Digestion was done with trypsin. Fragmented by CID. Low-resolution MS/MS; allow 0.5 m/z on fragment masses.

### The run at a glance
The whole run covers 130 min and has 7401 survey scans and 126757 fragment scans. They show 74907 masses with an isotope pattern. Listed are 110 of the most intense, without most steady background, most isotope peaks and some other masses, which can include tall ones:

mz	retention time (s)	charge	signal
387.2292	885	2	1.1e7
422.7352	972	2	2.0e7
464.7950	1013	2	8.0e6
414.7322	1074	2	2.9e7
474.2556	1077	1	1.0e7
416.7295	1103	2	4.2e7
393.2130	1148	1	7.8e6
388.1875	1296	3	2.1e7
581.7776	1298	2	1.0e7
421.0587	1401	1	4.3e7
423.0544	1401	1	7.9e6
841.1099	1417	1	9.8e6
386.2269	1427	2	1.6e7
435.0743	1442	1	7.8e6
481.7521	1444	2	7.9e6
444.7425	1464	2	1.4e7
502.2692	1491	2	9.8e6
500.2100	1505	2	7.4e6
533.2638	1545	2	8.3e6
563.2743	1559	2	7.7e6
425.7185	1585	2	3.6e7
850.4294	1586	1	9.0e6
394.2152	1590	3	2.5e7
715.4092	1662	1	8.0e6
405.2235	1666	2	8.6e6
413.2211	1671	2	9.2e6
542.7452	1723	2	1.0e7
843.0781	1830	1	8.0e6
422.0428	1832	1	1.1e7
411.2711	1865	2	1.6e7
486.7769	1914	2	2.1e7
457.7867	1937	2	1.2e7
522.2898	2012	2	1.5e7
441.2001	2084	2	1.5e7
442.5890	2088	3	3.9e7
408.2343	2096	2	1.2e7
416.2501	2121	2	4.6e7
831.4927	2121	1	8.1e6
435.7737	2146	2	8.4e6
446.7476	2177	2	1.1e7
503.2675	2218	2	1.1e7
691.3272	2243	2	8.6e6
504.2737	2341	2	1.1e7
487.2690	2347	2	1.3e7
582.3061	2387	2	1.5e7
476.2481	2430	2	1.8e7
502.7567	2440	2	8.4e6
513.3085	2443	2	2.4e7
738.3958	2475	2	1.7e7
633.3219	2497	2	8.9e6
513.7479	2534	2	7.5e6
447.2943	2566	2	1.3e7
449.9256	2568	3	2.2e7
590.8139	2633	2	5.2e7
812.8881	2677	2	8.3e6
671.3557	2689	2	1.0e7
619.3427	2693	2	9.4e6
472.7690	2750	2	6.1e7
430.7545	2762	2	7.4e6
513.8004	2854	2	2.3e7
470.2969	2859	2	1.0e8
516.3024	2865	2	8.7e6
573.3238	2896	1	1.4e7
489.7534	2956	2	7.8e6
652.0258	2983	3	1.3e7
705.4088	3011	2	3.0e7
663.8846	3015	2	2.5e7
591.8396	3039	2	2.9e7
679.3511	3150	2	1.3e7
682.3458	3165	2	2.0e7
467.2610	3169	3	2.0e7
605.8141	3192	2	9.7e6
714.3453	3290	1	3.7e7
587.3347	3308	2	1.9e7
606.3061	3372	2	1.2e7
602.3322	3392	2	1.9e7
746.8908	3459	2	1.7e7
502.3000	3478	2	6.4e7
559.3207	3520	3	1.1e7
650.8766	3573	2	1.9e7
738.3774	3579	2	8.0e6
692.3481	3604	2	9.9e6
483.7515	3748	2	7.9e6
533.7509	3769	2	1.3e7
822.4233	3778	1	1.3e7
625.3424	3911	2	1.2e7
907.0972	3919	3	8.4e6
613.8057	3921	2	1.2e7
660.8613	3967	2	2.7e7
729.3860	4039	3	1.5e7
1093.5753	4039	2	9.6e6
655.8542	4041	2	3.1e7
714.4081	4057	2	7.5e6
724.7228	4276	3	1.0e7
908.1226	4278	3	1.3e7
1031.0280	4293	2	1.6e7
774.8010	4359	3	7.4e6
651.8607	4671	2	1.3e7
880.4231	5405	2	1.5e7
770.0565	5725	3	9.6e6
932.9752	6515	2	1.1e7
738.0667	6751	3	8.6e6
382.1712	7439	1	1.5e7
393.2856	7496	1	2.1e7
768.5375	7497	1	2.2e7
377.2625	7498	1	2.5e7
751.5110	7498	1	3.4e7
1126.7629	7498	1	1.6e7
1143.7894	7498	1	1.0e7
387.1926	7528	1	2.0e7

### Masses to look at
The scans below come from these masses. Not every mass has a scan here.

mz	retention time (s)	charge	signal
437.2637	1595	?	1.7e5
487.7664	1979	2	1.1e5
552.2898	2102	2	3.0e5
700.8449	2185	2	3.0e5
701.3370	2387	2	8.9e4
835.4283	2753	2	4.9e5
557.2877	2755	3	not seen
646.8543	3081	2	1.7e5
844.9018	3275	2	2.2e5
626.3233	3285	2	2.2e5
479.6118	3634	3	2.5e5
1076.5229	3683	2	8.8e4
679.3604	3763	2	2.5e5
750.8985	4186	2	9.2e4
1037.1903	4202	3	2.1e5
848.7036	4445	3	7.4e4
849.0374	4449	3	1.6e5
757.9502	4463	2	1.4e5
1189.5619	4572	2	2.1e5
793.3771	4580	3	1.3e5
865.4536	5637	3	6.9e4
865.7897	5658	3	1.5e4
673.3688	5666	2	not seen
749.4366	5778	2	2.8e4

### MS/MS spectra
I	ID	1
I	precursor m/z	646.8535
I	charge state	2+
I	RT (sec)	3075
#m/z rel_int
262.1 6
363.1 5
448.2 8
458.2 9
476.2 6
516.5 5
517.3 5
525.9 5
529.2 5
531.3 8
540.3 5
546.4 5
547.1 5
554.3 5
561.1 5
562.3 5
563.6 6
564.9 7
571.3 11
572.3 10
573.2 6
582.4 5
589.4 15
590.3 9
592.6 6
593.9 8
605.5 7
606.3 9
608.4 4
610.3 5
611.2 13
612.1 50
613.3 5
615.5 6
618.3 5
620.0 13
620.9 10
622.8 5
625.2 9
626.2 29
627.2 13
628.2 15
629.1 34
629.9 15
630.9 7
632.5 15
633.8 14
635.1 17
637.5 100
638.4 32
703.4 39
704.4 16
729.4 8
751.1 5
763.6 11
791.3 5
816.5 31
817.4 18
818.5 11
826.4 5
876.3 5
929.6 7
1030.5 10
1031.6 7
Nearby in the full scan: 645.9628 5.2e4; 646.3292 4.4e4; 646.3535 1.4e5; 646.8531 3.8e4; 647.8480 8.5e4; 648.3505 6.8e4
Ions assigned:
637.5 precursor-H2O++
703.4 y7
816.5 y8
817.4 y8 isotope
704.4 y7 isotope
589.4 b5
571.3 b5-H2O
1030.5 y10
448.2 a4
531.3 y5
1031.6 y10 isotope
929.6 y9
262.1 b2
476.2 b4
876.3 b8
363.1 b3
Best match: FNTLIATDVAAR at M+1 [almost certain]

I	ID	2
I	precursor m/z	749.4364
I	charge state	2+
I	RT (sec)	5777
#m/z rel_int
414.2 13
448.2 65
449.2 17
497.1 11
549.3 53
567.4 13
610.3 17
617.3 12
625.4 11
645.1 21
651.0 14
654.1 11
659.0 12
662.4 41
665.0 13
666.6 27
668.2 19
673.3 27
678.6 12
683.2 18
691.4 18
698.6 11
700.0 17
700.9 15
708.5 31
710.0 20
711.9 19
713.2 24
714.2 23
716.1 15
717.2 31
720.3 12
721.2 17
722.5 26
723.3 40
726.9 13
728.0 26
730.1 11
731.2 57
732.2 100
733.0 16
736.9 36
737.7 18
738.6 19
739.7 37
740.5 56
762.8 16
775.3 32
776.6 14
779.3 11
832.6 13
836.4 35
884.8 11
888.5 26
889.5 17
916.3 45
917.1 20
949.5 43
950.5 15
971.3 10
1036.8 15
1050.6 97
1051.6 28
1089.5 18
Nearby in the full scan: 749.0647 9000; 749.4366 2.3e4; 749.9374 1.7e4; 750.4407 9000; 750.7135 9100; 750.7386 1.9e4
Ions assigned:
1050.6 b10
448.2 y4
740.5 precursor-H2O++
549.3 y5
949.5 b9
662.4 y6
723.3 b7
836.4 b8
775.3 y7
1051.6 b10 isotope
888.5 y8
1089.5 b11-H2O
610.3 b6
449.2 y4 isotope
889.5 y8 isotope
950.5 b9 isotope
497.1 b5
Best match: (-17.03)-QLQSGLLLITGPFK [highly likely]

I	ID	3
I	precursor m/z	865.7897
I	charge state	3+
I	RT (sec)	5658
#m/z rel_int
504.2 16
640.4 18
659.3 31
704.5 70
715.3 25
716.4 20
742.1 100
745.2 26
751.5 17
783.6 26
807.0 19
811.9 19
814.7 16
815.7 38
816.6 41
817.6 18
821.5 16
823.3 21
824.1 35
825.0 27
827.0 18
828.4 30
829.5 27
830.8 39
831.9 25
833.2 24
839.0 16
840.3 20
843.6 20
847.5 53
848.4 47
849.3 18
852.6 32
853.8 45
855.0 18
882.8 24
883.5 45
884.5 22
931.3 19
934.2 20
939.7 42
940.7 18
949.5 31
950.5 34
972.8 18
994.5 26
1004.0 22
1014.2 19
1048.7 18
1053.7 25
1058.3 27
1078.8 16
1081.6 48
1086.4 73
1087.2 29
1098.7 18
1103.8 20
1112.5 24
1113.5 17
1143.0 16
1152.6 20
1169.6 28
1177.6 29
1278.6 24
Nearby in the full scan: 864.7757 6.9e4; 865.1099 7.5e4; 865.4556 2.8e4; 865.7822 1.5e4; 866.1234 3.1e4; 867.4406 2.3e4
Ions assigned:
742.1 b14++
1086.4 b20++
704.5 b13-H2O++
816.6 y14++
949.5 y8
1177.6 b11
1169.6 y10
1278.6 b12
1112.5 y9
1113.5 y9 isotope
504.2 b5
1143.0 b21++
Best match: LPPPVLQFADVTFGYSPDNLIYK at M+1 [highly likely]

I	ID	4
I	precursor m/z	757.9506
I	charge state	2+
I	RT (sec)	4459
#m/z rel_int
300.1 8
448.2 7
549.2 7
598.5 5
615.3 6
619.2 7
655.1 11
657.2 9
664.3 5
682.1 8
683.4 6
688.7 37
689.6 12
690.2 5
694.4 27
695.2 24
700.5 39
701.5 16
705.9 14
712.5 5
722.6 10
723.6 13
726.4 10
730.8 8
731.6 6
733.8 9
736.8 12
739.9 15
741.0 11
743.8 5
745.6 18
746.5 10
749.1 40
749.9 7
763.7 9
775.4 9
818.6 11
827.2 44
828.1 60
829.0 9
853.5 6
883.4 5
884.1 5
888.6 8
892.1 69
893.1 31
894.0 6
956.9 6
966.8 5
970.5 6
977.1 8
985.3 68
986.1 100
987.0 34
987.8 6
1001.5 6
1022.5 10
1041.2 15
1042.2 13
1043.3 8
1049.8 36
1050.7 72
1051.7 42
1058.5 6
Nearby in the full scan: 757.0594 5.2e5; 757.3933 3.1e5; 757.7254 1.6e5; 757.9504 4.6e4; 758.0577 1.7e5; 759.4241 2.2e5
Relative to scan 2, this peptide measures about 17.03 Da heavier. Recurring here: scan 2's y4, y5, y7 and y8. Shifted by that mass: scan 2's b8 to 853.5, b9 to 966.8.
Ions assigned:
749.1 precursor-H2O++
775.4 y7
888.6 y8
549.2 y5
448.2 y4
1058.5 y10
853.5 b8
1001.5 y9
966.8 b9
712.5 a7
Best match: QLQSGLLLITGPFK [almost certain]

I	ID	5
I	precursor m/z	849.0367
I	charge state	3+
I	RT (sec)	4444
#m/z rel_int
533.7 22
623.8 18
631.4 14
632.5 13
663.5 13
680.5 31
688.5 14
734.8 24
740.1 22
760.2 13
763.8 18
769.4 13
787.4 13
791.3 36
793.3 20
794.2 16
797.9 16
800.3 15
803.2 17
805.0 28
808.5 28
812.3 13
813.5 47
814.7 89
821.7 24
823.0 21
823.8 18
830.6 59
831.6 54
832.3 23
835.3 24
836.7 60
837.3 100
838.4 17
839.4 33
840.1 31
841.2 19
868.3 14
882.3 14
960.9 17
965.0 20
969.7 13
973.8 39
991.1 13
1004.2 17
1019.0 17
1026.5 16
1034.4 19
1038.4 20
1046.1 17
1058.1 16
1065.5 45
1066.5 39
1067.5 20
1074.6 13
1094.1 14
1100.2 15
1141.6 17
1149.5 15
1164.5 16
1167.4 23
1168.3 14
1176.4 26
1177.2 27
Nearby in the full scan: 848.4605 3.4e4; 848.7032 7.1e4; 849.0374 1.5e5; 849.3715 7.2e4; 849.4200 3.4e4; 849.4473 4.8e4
Ions assigned:
791.3 y9
680.5 b12-H2O++
1167.4 y12
740.1 b13++
1034.4 b9
1100.2 y21++
1168.3 y12 isotope
812.3 y16++
Best match: QC(+57.02)GELFEGLETLTDC(+57.02)GGGDGTTAR at M+1 [about even]

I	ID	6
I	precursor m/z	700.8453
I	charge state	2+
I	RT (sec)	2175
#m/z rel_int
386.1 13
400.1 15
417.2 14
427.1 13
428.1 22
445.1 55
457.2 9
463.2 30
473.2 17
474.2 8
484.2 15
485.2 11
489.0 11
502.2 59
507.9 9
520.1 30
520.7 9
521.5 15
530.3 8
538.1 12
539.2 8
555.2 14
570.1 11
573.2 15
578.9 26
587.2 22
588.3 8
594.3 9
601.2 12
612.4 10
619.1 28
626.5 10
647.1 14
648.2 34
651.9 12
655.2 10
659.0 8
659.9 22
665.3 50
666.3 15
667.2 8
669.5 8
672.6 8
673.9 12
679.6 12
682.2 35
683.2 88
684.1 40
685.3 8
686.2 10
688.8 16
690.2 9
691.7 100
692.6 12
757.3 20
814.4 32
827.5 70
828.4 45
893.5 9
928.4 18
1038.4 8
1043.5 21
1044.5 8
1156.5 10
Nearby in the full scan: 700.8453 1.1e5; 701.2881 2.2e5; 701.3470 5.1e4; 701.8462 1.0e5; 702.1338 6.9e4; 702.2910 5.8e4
Ions assigned:
691.7 precursor-H2O++
814.4 y8
578.9 y11++
587.2 b5
1043.5 y10
757.3 y7
928.4 y9
473.2 b4
417.2 y4
1156.5 y11
588.3 b5 isotope
1038.4 b10-NH3
1044.5 y10 isotope
Best match: MLLDNGPNEAQAK [almost certain]

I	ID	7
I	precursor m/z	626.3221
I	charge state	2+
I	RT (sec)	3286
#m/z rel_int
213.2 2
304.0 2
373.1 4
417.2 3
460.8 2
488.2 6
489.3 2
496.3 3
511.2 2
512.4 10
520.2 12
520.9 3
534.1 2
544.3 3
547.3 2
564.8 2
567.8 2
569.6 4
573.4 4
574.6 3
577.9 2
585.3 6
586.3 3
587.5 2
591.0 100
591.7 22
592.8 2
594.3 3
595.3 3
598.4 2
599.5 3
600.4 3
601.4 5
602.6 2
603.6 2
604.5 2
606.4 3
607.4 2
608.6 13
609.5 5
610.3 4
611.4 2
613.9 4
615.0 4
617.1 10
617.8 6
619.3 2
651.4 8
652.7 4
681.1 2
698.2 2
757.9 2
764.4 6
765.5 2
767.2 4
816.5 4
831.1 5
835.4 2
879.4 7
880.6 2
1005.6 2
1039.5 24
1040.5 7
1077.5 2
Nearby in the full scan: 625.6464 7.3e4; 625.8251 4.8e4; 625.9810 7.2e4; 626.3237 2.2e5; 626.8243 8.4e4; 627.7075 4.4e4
Ions assigned:
1039.5 y8
520.2 y8++
617.1 precursor-H2O++
651.4 y5
879.4 y7
1040.5 y8 isotope
373.1 b3
417.2 y3
835.4 b7
213.2 b2
304.0 y2
1077.5 b9
880.6 y7 isotope
Best match: LVC(+57.02)DLYALER [almost certain]

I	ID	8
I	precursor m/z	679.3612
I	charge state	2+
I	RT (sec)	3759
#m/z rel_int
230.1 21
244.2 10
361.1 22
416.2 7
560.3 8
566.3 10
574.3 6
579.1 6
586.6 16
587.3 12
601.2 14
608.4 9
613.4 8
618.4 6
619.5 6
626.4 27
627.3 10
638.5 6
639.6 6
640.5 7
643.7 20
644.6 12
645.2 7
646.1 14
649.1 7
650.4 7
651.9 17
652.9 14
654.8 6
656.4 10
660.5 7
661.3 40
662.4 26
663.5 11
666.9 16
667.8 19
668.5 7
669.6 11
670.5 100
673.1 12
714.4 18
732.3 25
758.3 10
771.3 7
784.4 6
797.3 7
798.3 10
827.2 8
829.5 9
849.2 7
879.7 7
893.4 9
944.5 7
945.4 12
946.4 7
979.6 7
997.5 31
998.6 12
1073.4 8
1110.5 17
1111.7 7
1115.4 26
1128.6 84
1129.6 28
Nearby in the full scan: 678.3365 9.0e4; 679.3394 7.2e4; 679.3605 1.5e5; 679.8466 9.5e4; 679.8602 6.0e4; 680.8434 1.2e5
Ions assigned:
670.5 precursor-H2O++
1128.6 b13
661.3 y7
997.5 b12
1129.6 b13 isotope
626.4 b7
732.3 y8
361.1 y3
230.1 y2
1110.5 b13-H2O
998.6 b12 isotope
627.3 b7 isotope
608.4 b7-H2O
1111.7 b13-H2O isotope
979.6 b12-H2O
784.4 b9
574.3 y6
Best match: LLGGATIASGGVMPN [highly likely]

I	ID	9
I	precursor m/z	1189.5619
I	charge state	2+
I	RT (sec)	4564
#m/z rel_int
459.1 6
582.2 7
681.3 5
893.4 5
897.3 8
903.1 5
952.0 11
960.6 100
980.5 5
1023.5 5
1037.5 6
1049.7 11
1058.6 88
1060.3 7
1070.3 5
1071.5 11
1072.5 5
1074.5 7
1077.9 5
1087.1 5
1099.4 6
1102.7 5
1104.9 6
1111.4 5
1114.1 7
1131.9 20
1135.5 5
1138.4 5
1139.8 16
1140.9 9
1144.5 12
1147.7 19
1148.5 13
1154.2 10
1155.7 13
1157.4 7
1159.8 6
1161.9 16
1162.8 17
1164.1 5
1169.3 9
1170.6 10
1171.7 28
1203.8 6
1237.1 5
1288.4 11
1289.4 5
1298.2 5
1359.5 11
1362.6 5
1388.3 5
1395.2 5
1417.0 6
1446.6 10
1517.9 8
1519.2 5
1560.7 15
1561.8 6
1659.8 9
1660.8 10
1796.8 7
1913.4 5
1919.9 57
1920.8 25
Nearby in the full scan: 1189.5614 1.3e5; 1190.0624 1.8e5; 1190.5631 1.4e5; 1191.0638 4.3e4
Ions assigned:
960.6 y18++
1058.6 y20++
1919.9 y18
1920.8 y18 isotope
1131.9 y21++
1560.7 y15
1049.7 y20-H2O++
1288.4 y12
1359.5 y13
1446.6 y14
1660.8 y16 isotope
1659.8 y16
897.3 y9
1060.3 y10
582.2 y6
1796.8 b16
1561.8 y15 isotope
459.1 b4
681.3 y7
1289.4 y12 isotope
Best match: DFPVPYVNSAVEYSEVGGGYTK [almost certain]

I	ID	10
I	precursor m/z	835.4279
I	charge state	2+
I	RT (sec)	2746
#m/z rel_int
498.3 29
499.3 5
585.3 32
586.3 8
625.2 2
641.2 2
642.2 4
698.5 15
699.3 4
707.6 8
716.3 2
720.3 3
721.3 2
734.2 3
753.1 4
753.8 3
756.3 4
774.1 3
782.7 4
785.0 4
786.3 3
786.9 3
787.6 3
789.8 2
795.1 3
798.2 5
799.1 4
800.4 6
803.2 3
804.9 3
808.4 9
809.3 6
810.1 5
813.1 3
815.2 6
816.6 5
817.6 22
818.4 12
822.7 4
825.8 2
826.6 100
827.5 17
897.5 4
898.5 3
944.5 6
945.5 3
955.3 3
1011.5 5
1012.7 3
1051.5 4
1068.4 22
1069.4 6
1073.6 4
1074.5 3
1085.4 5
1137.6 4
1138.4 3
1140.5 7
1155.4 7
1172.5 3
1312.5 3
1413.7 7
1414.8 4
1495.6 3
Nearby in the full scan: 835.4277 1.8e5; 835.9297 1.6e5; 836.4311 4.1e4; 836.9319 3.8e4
Ions assigned:
585.3 y5
498.3 y4
1068.4 b10-NH3
698.5 y6 or y13-H2O++
808.4 y7-H2O
586.3 y5 isotope
1413.7 y13
1140.5 y10
1155.4 b11-NH3
809.3 y7-H2O isotope
1069.4 b10-NH3 isotope
1011.5 y9
1085.4 b10
499.3 y4 isotope
642.2 b6-NH3
897.5 y8
756.3 b7-NH3
1414.8 y13 isotope
955.3 b9-NH3
1172.5 b11
641.2 b6-H2O
Best match: QQTGDENAQLSPILR [almost certain]

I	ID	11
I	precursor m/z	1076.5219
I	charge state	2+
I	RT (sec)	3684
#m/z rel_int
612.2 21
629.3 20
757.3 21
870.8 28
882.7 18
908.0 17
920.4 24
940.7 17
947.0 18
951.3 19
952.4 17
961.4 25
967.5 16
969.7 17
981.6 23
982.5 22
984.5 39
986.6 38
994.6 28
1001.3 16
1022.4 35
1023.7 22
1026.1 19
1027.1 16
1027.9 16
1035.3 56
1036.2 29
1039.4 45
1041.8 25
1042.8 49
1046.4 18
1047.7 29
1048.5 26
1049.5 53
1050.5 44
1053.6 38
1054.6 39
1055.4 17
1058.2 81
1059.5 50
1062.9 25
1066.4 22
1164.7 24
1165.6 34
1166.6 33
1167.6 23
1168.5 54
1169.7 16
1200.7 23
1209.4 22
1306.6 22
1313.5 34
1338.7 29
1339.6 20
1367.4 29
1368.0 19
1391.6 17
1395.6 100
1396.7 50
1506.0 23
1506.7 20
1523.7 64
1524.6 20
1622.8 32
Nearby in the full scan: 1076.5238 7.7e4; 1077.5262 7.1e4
Ions assigned:
1395.6 y13
1523.7 y14
1168.5 y10
1396.7 y13 isotope
984.5 b11
1053.6 y9
1622.8 y15
1338.7 y12
1200.7 b13
757.3 b8
612.2 b7-NH3
1339.6 y12 isotope
629.3 b7
1524.6 y14 isotope
952.4 y8
1169.7 y10 isotope
Best match: GSNAEAVQGGLDTESYELLAK [highly likely]

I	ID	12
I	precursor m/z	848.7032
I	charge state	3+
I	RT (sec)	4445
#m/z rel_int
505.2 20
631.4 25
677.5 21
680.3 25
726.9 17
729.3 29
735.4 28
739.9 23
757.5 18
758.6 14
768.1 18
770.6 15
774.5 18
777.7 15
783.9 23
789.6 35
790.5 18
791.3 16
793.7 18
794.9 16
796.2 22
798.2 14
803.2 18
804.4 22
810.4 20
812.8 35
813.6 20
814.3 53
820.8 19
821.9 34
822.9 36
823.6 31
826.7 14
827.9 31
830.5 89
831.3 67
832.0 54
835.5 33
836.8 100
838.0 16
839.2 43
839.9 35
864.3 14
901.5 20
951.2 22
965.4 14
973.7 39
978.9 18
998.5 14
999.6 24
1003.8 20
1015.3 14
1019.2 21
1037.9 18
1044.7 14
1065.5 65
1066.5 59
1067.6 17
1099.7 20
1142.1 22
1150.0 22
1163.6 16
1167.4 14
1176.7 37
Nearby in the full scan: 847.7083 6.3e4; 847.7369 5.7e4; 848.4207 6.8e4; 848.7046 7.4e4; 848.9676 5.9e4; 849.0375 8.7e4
Ions assigned:
1176.7 b23-H2O++
812.8 y16++
735.4 b6
739.9 b13++
951.2 y10
1150.0 b22++
677.5 y7
505.2 y5
978.9 y19++
1163.6 b10
864.3 b7
1167.4 y12
Best match: QC(+57.02)GELFEGLETLTDC(+57.02)GGGDGTTAR [almost certain]

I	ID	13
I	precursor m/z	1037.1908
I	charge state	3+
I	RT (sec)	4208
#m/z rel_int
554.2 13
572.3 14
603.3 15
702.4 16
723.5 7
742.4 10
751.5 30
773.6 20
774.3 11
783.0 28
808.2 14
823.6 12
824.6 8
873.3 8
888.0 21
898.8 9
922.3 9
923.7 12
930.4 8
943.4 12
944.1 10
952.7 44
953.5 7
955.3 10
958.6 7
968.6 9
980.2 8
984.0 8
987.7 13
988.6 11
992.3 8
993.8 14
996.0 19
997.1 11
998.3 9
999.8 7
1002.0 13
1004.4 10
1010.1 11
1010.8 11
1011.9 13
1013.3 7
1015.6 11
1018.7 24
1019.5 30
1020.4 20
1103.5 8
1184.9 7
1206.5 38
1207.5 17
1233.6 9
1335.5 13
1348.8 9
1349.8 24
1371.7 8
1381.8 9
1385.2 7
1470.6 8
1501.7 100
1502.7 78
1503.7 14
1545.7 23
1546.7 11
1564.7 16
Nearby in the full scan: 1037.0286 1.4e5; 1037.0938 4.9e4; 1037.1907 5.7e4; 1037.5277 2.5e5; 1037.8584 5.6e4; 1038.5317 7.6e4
Ions assigned:
952.7 b19++
1206.5 y12
783.0 b16++
1545.7 y15
888.0 b18++
773.6 y15++
1207.5 y12 isotope
1564.7 b16
987.7 y19++
1335.5 y13
1546.7 y15 isotope
742.4 b8
1381.8 b27++
968.6 b10
1348.8 b14
Best match: KGPGTTAEPEAPVIDTPIEPADTVFDISGGK [highly likely]

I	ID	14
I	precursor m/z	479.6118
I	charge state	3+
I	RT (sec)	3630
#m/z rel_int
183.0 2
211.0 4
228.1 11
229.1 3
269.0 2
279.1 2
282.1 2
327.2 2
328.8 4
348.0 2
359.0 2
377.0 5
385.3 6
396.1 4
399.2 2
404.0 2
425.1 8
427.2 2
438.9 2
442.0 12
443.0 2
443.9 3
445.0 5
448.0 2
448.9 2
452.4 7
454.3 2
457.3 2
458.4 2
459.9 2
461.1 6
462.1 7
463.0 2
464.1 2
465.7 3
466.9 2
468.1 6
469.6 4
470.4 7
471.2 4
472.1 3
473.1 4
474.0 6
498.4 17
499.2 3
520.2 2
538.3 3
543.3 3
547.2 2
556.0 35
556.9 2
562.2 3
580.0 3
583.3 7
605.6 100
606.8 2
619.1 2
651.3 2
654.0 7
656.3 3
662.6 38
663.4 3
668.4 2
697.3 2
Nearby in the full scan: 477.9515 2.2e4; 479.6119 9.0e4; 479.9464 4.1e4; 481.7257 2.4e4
Ions assigned:
605.6 y11++
662.6 y12++
556.0 y10++
498.4 y9++
442.0 y8++
228.1 b2
656.3 y6
543.3 y5
327.2 b3
Best match: LNVDLLILGSHSR [almost certain]

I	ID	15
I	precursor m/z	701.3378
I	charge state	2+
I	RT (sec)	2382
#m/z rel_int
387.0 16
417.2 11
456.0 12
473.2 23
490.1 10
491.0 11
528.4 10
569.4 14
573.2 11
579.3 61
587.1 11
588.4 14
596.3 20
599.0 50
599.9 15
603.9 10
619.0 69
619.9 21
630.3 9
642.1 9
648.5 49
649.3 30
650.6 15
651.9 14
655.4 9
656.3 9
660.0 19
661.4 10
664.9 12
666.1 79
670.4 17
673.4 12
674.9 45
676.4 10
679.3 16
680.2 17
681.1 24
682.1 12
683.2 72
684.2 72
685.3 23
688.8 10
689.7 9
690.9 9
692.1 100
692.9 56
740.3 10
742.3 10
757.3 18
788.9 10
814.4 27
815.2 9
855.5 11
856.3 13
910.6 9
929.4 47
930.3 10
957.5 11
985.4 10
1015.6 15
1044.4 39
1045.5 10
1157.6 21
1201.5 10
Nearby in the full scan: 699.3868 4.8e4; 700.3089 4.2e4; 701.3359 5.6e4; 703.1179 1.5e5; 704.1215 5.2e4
Relative to scan 6, the neutral mass is about 0.99 Da heavier. Recurring here: scan 6's b4, y4, y7, y8 and y11++.
Ions assigned:
692.1 precursor-H2O++
579.3 y11++
929.4 y9
1044.4 y10
814.4 y8
473.2 b4
1157.6 y11
757.3 y7
856.3 b8
417.2 y4
930.3 y9 isotope
742.3 b7
985.4 b9
1045.5 y10 isotope
740.3 y7-NH3
Best match: MLLDN(+0.98)GPNEAQAK [almost certain]

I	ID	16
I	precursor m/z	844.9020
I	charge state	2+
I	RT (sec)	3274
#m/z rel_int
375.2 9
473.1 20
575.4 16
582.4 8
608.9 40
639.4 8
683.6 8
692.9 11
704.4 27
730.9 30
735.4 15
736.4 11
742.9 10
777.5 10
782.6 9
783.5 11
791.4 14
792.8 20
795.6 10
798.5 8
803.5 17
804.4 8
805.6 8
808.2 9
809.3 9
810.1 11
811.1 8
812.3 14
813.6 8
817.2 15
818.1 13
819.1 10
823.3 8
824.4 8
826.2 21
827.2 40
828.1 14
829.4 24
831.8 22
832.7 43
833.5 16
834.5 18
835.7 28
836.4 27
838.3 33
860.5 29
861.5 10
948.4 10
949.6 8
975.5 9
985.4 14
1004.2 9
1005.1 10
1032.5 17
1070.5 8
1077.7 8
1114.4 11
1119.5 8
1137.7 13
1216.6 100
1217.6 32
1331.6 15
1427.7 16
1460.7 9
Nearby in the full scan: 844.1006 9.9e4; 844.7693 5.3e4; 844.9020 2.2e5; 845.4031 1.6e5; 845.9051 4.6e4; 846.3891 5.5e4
Ions assigned:
1216.6 y12
608.9 y12++
1217.6 y12 isotope
730.9 y14++
860.5 y8
704.4 y6
829.4 b8
473.1 b4
803.5 y7
1032.5 y10
1427.7 b14
575.4 y5
1331.6 y13
985.4 b10
1114.4 b11
795.6 y15++
861.5 y8 isotope
1460.7 y14
375.2 y3
975.5 y9
804.4 y7 isotope
639.4 b6-H2O
1119.5 y11
Best match: VEEDPSGDGVESLISR [almost certain]

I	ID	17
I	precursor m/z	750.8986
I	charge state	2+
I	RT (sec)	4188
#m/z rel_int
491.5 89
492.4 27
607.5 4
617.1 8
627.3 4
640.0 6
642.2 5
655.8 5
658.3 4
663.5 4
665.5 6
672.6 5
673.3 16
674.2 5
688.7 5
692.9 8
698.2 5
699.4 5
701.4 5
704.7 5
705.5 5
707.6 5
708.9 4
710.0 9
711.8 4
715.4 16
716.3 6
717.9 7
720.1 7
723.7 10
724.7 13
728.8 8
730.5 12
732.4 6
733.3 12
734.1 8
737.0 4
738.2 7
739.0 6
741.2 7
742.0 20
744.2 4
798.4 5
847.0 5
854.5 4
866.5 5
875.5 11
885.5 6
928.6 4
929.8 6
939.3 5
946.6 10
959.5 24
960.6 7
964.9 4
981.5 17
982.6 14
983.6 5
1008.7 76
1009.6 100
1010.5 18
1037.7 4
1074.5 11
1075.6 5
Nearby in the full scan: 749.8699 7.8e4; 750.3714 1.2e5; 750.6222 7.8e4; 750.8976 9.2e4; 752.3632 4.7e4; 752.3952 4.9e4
Ions assigned:
742.0 precursor-H2O++
715.4 y12++
730.5 y6
1074.5 y9
946.6 y8
642.2 b6
866.5 b8-H2O
1075.6 y9 isotope
928.6 y8-H2O
Best match: ANQIQSELEELVK [highly likely]

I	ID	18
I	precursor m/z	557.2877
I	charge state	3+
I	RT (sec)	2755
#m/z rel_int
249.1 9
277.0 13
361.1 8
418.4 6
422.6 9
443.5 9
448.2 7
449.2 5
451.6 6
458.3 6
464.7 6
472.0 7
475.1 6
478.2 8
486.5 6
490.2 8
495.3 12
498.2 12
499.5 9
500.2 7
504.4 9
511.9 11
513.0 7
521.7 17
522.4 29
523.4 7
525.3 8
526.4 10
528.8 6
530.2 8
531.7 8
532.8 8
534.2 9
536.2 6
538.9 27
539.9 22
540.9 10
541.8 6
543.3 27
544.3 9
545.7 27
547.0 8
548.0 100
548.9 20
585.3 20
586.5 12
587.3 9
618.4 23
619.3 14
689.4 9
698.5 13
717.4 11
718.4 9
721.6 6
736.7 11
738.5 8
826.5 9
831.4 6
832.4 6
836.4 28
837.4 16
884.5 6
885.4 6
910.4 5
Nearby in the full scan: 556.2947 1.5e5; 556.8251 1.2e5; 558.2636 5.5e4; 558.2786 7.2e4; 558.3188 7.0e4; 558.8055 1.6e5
Ions assigned:
543.3 b10++
585.3 y5
698.5 y6
498.2 y4
826.5 y7
422.6 b8++
530.2 b5
Best match: QQTGDENAQLSPILR [highly likely]

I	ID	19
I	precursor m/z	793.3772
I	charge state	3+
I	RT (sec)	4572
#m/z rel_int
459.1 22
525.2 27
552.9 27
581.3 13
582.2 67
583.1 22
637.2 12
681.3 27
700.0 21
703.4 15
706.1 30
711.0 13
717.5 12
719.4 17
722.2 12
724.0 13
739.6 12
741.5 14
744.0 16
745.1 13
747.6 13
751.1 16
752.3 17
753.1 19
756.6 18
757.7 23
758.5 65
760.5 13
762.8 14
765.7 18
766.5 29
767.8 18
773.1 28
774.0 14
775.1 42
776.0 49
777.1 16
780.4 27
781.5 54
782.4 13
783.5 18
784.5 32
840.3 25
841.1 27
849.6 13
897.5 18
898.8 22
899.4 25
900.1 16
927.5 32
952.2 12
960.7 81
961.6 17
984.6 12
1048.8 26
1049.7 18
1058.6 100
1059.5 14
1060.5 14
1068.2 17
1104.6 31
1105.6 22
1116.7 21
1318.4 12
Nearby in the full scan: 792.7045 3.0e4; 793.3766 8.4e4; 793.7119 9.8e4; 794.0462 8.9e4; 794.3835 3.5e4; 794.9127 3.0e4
Same neutral mass as scan 9, in a different charge state and at about the same time. The peaks in common include scan 9's b4, y6, y7, y9, y18++ and y20++.
Ions assigned:
1058.6 y20++
960.7 y18++
582.2 y6
776.0 b14-H2O++
927.5 b17++
784.5 b14++
681.3 y7
525.2 y5
459.1 b4
583.1 y6 isotope
1116.7 b21++
897.5 y9
719.4 b6
741.5 b13++
849.6 b15++
724.0 y14++
1318.4 b12
984.6 b19++
Best match: DFPVPYVNSAVEYSEVGGGYTK [highly likely]

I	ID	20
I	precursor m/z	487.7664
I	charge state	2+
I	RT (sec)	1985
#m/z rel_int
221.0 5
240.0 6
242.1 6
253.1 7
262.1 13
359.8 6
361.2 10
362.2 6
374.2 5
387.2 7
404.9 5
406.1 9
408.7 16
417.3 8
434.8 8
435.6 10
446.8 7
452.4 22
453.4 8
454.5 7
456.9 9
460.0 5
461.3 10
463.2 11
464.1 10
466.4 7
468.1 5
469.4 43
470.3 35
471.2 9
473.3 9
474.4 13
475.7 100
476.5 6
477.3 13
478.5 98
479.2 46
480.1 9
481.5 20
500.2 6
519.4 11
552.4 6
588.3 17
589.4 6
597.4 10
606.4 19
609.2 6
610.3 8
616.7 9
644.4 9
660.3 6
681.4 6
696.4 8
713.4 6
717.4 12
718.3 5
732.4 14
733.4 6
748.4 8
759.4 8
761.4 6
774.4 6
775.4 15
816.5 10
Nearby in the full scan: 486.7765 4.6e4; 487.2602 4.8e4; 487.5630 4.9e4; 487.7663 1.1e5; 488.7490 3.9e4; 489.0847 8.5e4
Ions assigned:
478.5 precursor-H2O++
588.3 y5
408.7 y7++
262.1 y2
474.4 y4
717.4 y6
361.2 y3
816.5 y7
696.4 b7-NH3
387.2 b4
713.4 b7
240.0 b3-H2O
589.4 y5 isotope
718.3 y6 isotope
Best match: GTVENLVSR [almost certain]

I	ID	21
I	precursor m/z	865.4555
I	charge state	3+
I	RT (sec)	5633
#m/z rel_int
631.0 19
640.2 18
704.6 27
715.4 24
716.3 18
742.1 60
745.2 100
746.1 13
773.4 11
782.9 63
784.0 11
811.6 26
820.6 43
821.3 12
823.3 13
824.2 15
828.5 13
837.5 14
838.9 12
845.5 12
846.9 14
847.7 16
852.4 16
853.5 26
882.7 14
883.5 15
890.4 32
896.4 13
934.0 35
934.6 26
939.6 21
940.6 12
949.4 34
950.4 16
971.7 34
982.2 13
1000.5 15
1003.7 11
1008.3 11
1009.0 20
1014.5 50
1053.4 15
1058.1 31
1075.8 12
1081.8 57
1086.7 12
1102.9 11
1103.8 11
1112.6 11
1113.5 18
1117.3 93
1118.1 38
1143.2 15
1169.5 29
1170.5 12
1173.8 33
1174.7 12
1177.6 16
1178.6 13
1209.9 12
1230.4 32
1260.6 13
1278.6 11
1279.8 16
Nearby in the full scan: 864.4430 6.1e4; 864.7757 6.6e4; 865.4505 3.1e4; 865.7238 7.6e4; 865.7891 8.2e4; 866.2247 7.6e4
Ions assigned:
745.2 b7
742.1 b14++
949.4 y8
1169.5 y10
950.4 y8 isotope
1177.6 b11
1143.2 b21++
1178.6 b11 isotope
746.1 b7 isotope
823.3 b15++
1086.7 b20++ or y19-H2O++
1170.5 y10 isotope
1112.6 y9
1278.6 b12
Best match: LPPPVLQFADVTFGYSPDNLIYK [highly likely]

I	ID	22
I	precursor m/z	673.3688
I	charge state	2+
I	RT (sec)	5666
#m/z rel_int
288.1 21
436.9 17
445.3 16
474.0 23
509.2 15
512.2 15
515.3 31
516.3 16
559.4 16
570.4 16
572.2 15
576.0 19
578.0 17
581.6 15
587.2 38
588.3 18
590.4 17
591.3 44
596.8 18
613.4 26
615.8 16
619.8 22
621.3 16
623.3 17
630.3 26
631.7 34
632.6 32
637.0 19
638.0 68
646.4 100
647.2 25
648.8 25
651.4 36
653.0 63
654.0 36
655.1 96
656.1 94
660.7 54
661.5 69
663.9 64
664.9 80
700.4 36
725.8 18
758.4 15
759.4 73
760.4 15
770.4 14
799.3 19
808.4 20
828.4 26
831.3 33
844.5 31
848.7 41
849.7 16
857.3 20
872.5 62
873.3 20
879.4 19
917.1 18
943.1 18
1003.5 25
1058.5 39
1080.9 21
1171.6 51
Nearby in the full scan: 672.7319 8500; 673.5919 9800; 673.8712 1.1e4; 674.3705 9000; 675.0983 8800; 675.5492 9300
Ions assigned:
646.4 y5
759.4 y6
872.5 y7
1171.6 b10
1058.5 b9
587.2 b5
700.4 b6
831.3 b7
515.3 y4
1003.5 y8
647.2 y5 isotope
288.1 y2
873.3 y7 isotope
588.3 b5 isotope
436.9 y7++
615.8 y10++
760.4 y6 isotope
Best match: DNLMILMNLLR [highly likely]

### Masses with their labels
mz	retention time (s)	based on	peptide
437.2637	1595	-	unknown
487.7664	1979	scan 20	GTVENLVSR
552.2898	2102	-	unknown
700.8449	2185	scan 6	MLLDNGPNEAQAK
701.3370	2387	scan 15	MLLDN(+0.98)GPNEAQAK
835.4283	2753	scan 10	QQTGDENAQLSPILR
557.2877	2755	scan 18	QQTGDENAQLSPILR
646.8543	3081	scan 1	FNTLIATDVAAR at M+1
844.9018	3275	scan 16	VEEDPSGDGVESLISR
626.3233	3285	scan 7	LVC(+57.02)DLYALER
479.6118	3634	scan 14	LNVDLLILGSHSR
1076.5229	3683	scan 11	GSNAEAVQGGLDTESYELLAK
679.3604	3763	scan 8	LLGGATIASGGVMPN
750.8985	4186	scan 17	ANQIQSELEELVK
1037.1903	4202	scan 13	KGPGTTAEPEAPVIDTPIEPADTVFDISGGK
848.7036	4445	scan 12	QC(+57.02)GELFEGLETLTDC(+57.02)GGGDGTTAR
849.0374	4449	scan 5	QC(+57.02)GELFEGLETLTDC(+57.02)GGGDGTTAR at M+1 (uncertain)
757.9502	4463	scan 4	QLQSGLLLITGPFK
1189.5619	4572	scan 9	DFPVPYVNSAVEYSEVGGGYTK
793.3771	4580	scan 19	DFPVPYVNSAVEYSEVGGGYTK
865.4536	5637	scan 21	LPPPVLQFADVTFGYSPDNLIYK
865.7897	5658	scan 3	LPPPVLQFADVTFGYSPDNLIYK at M+1
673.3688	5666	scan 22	DNLMILMNLLR
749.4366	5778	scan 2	(-17.03)-QLQSGLLLITGPFK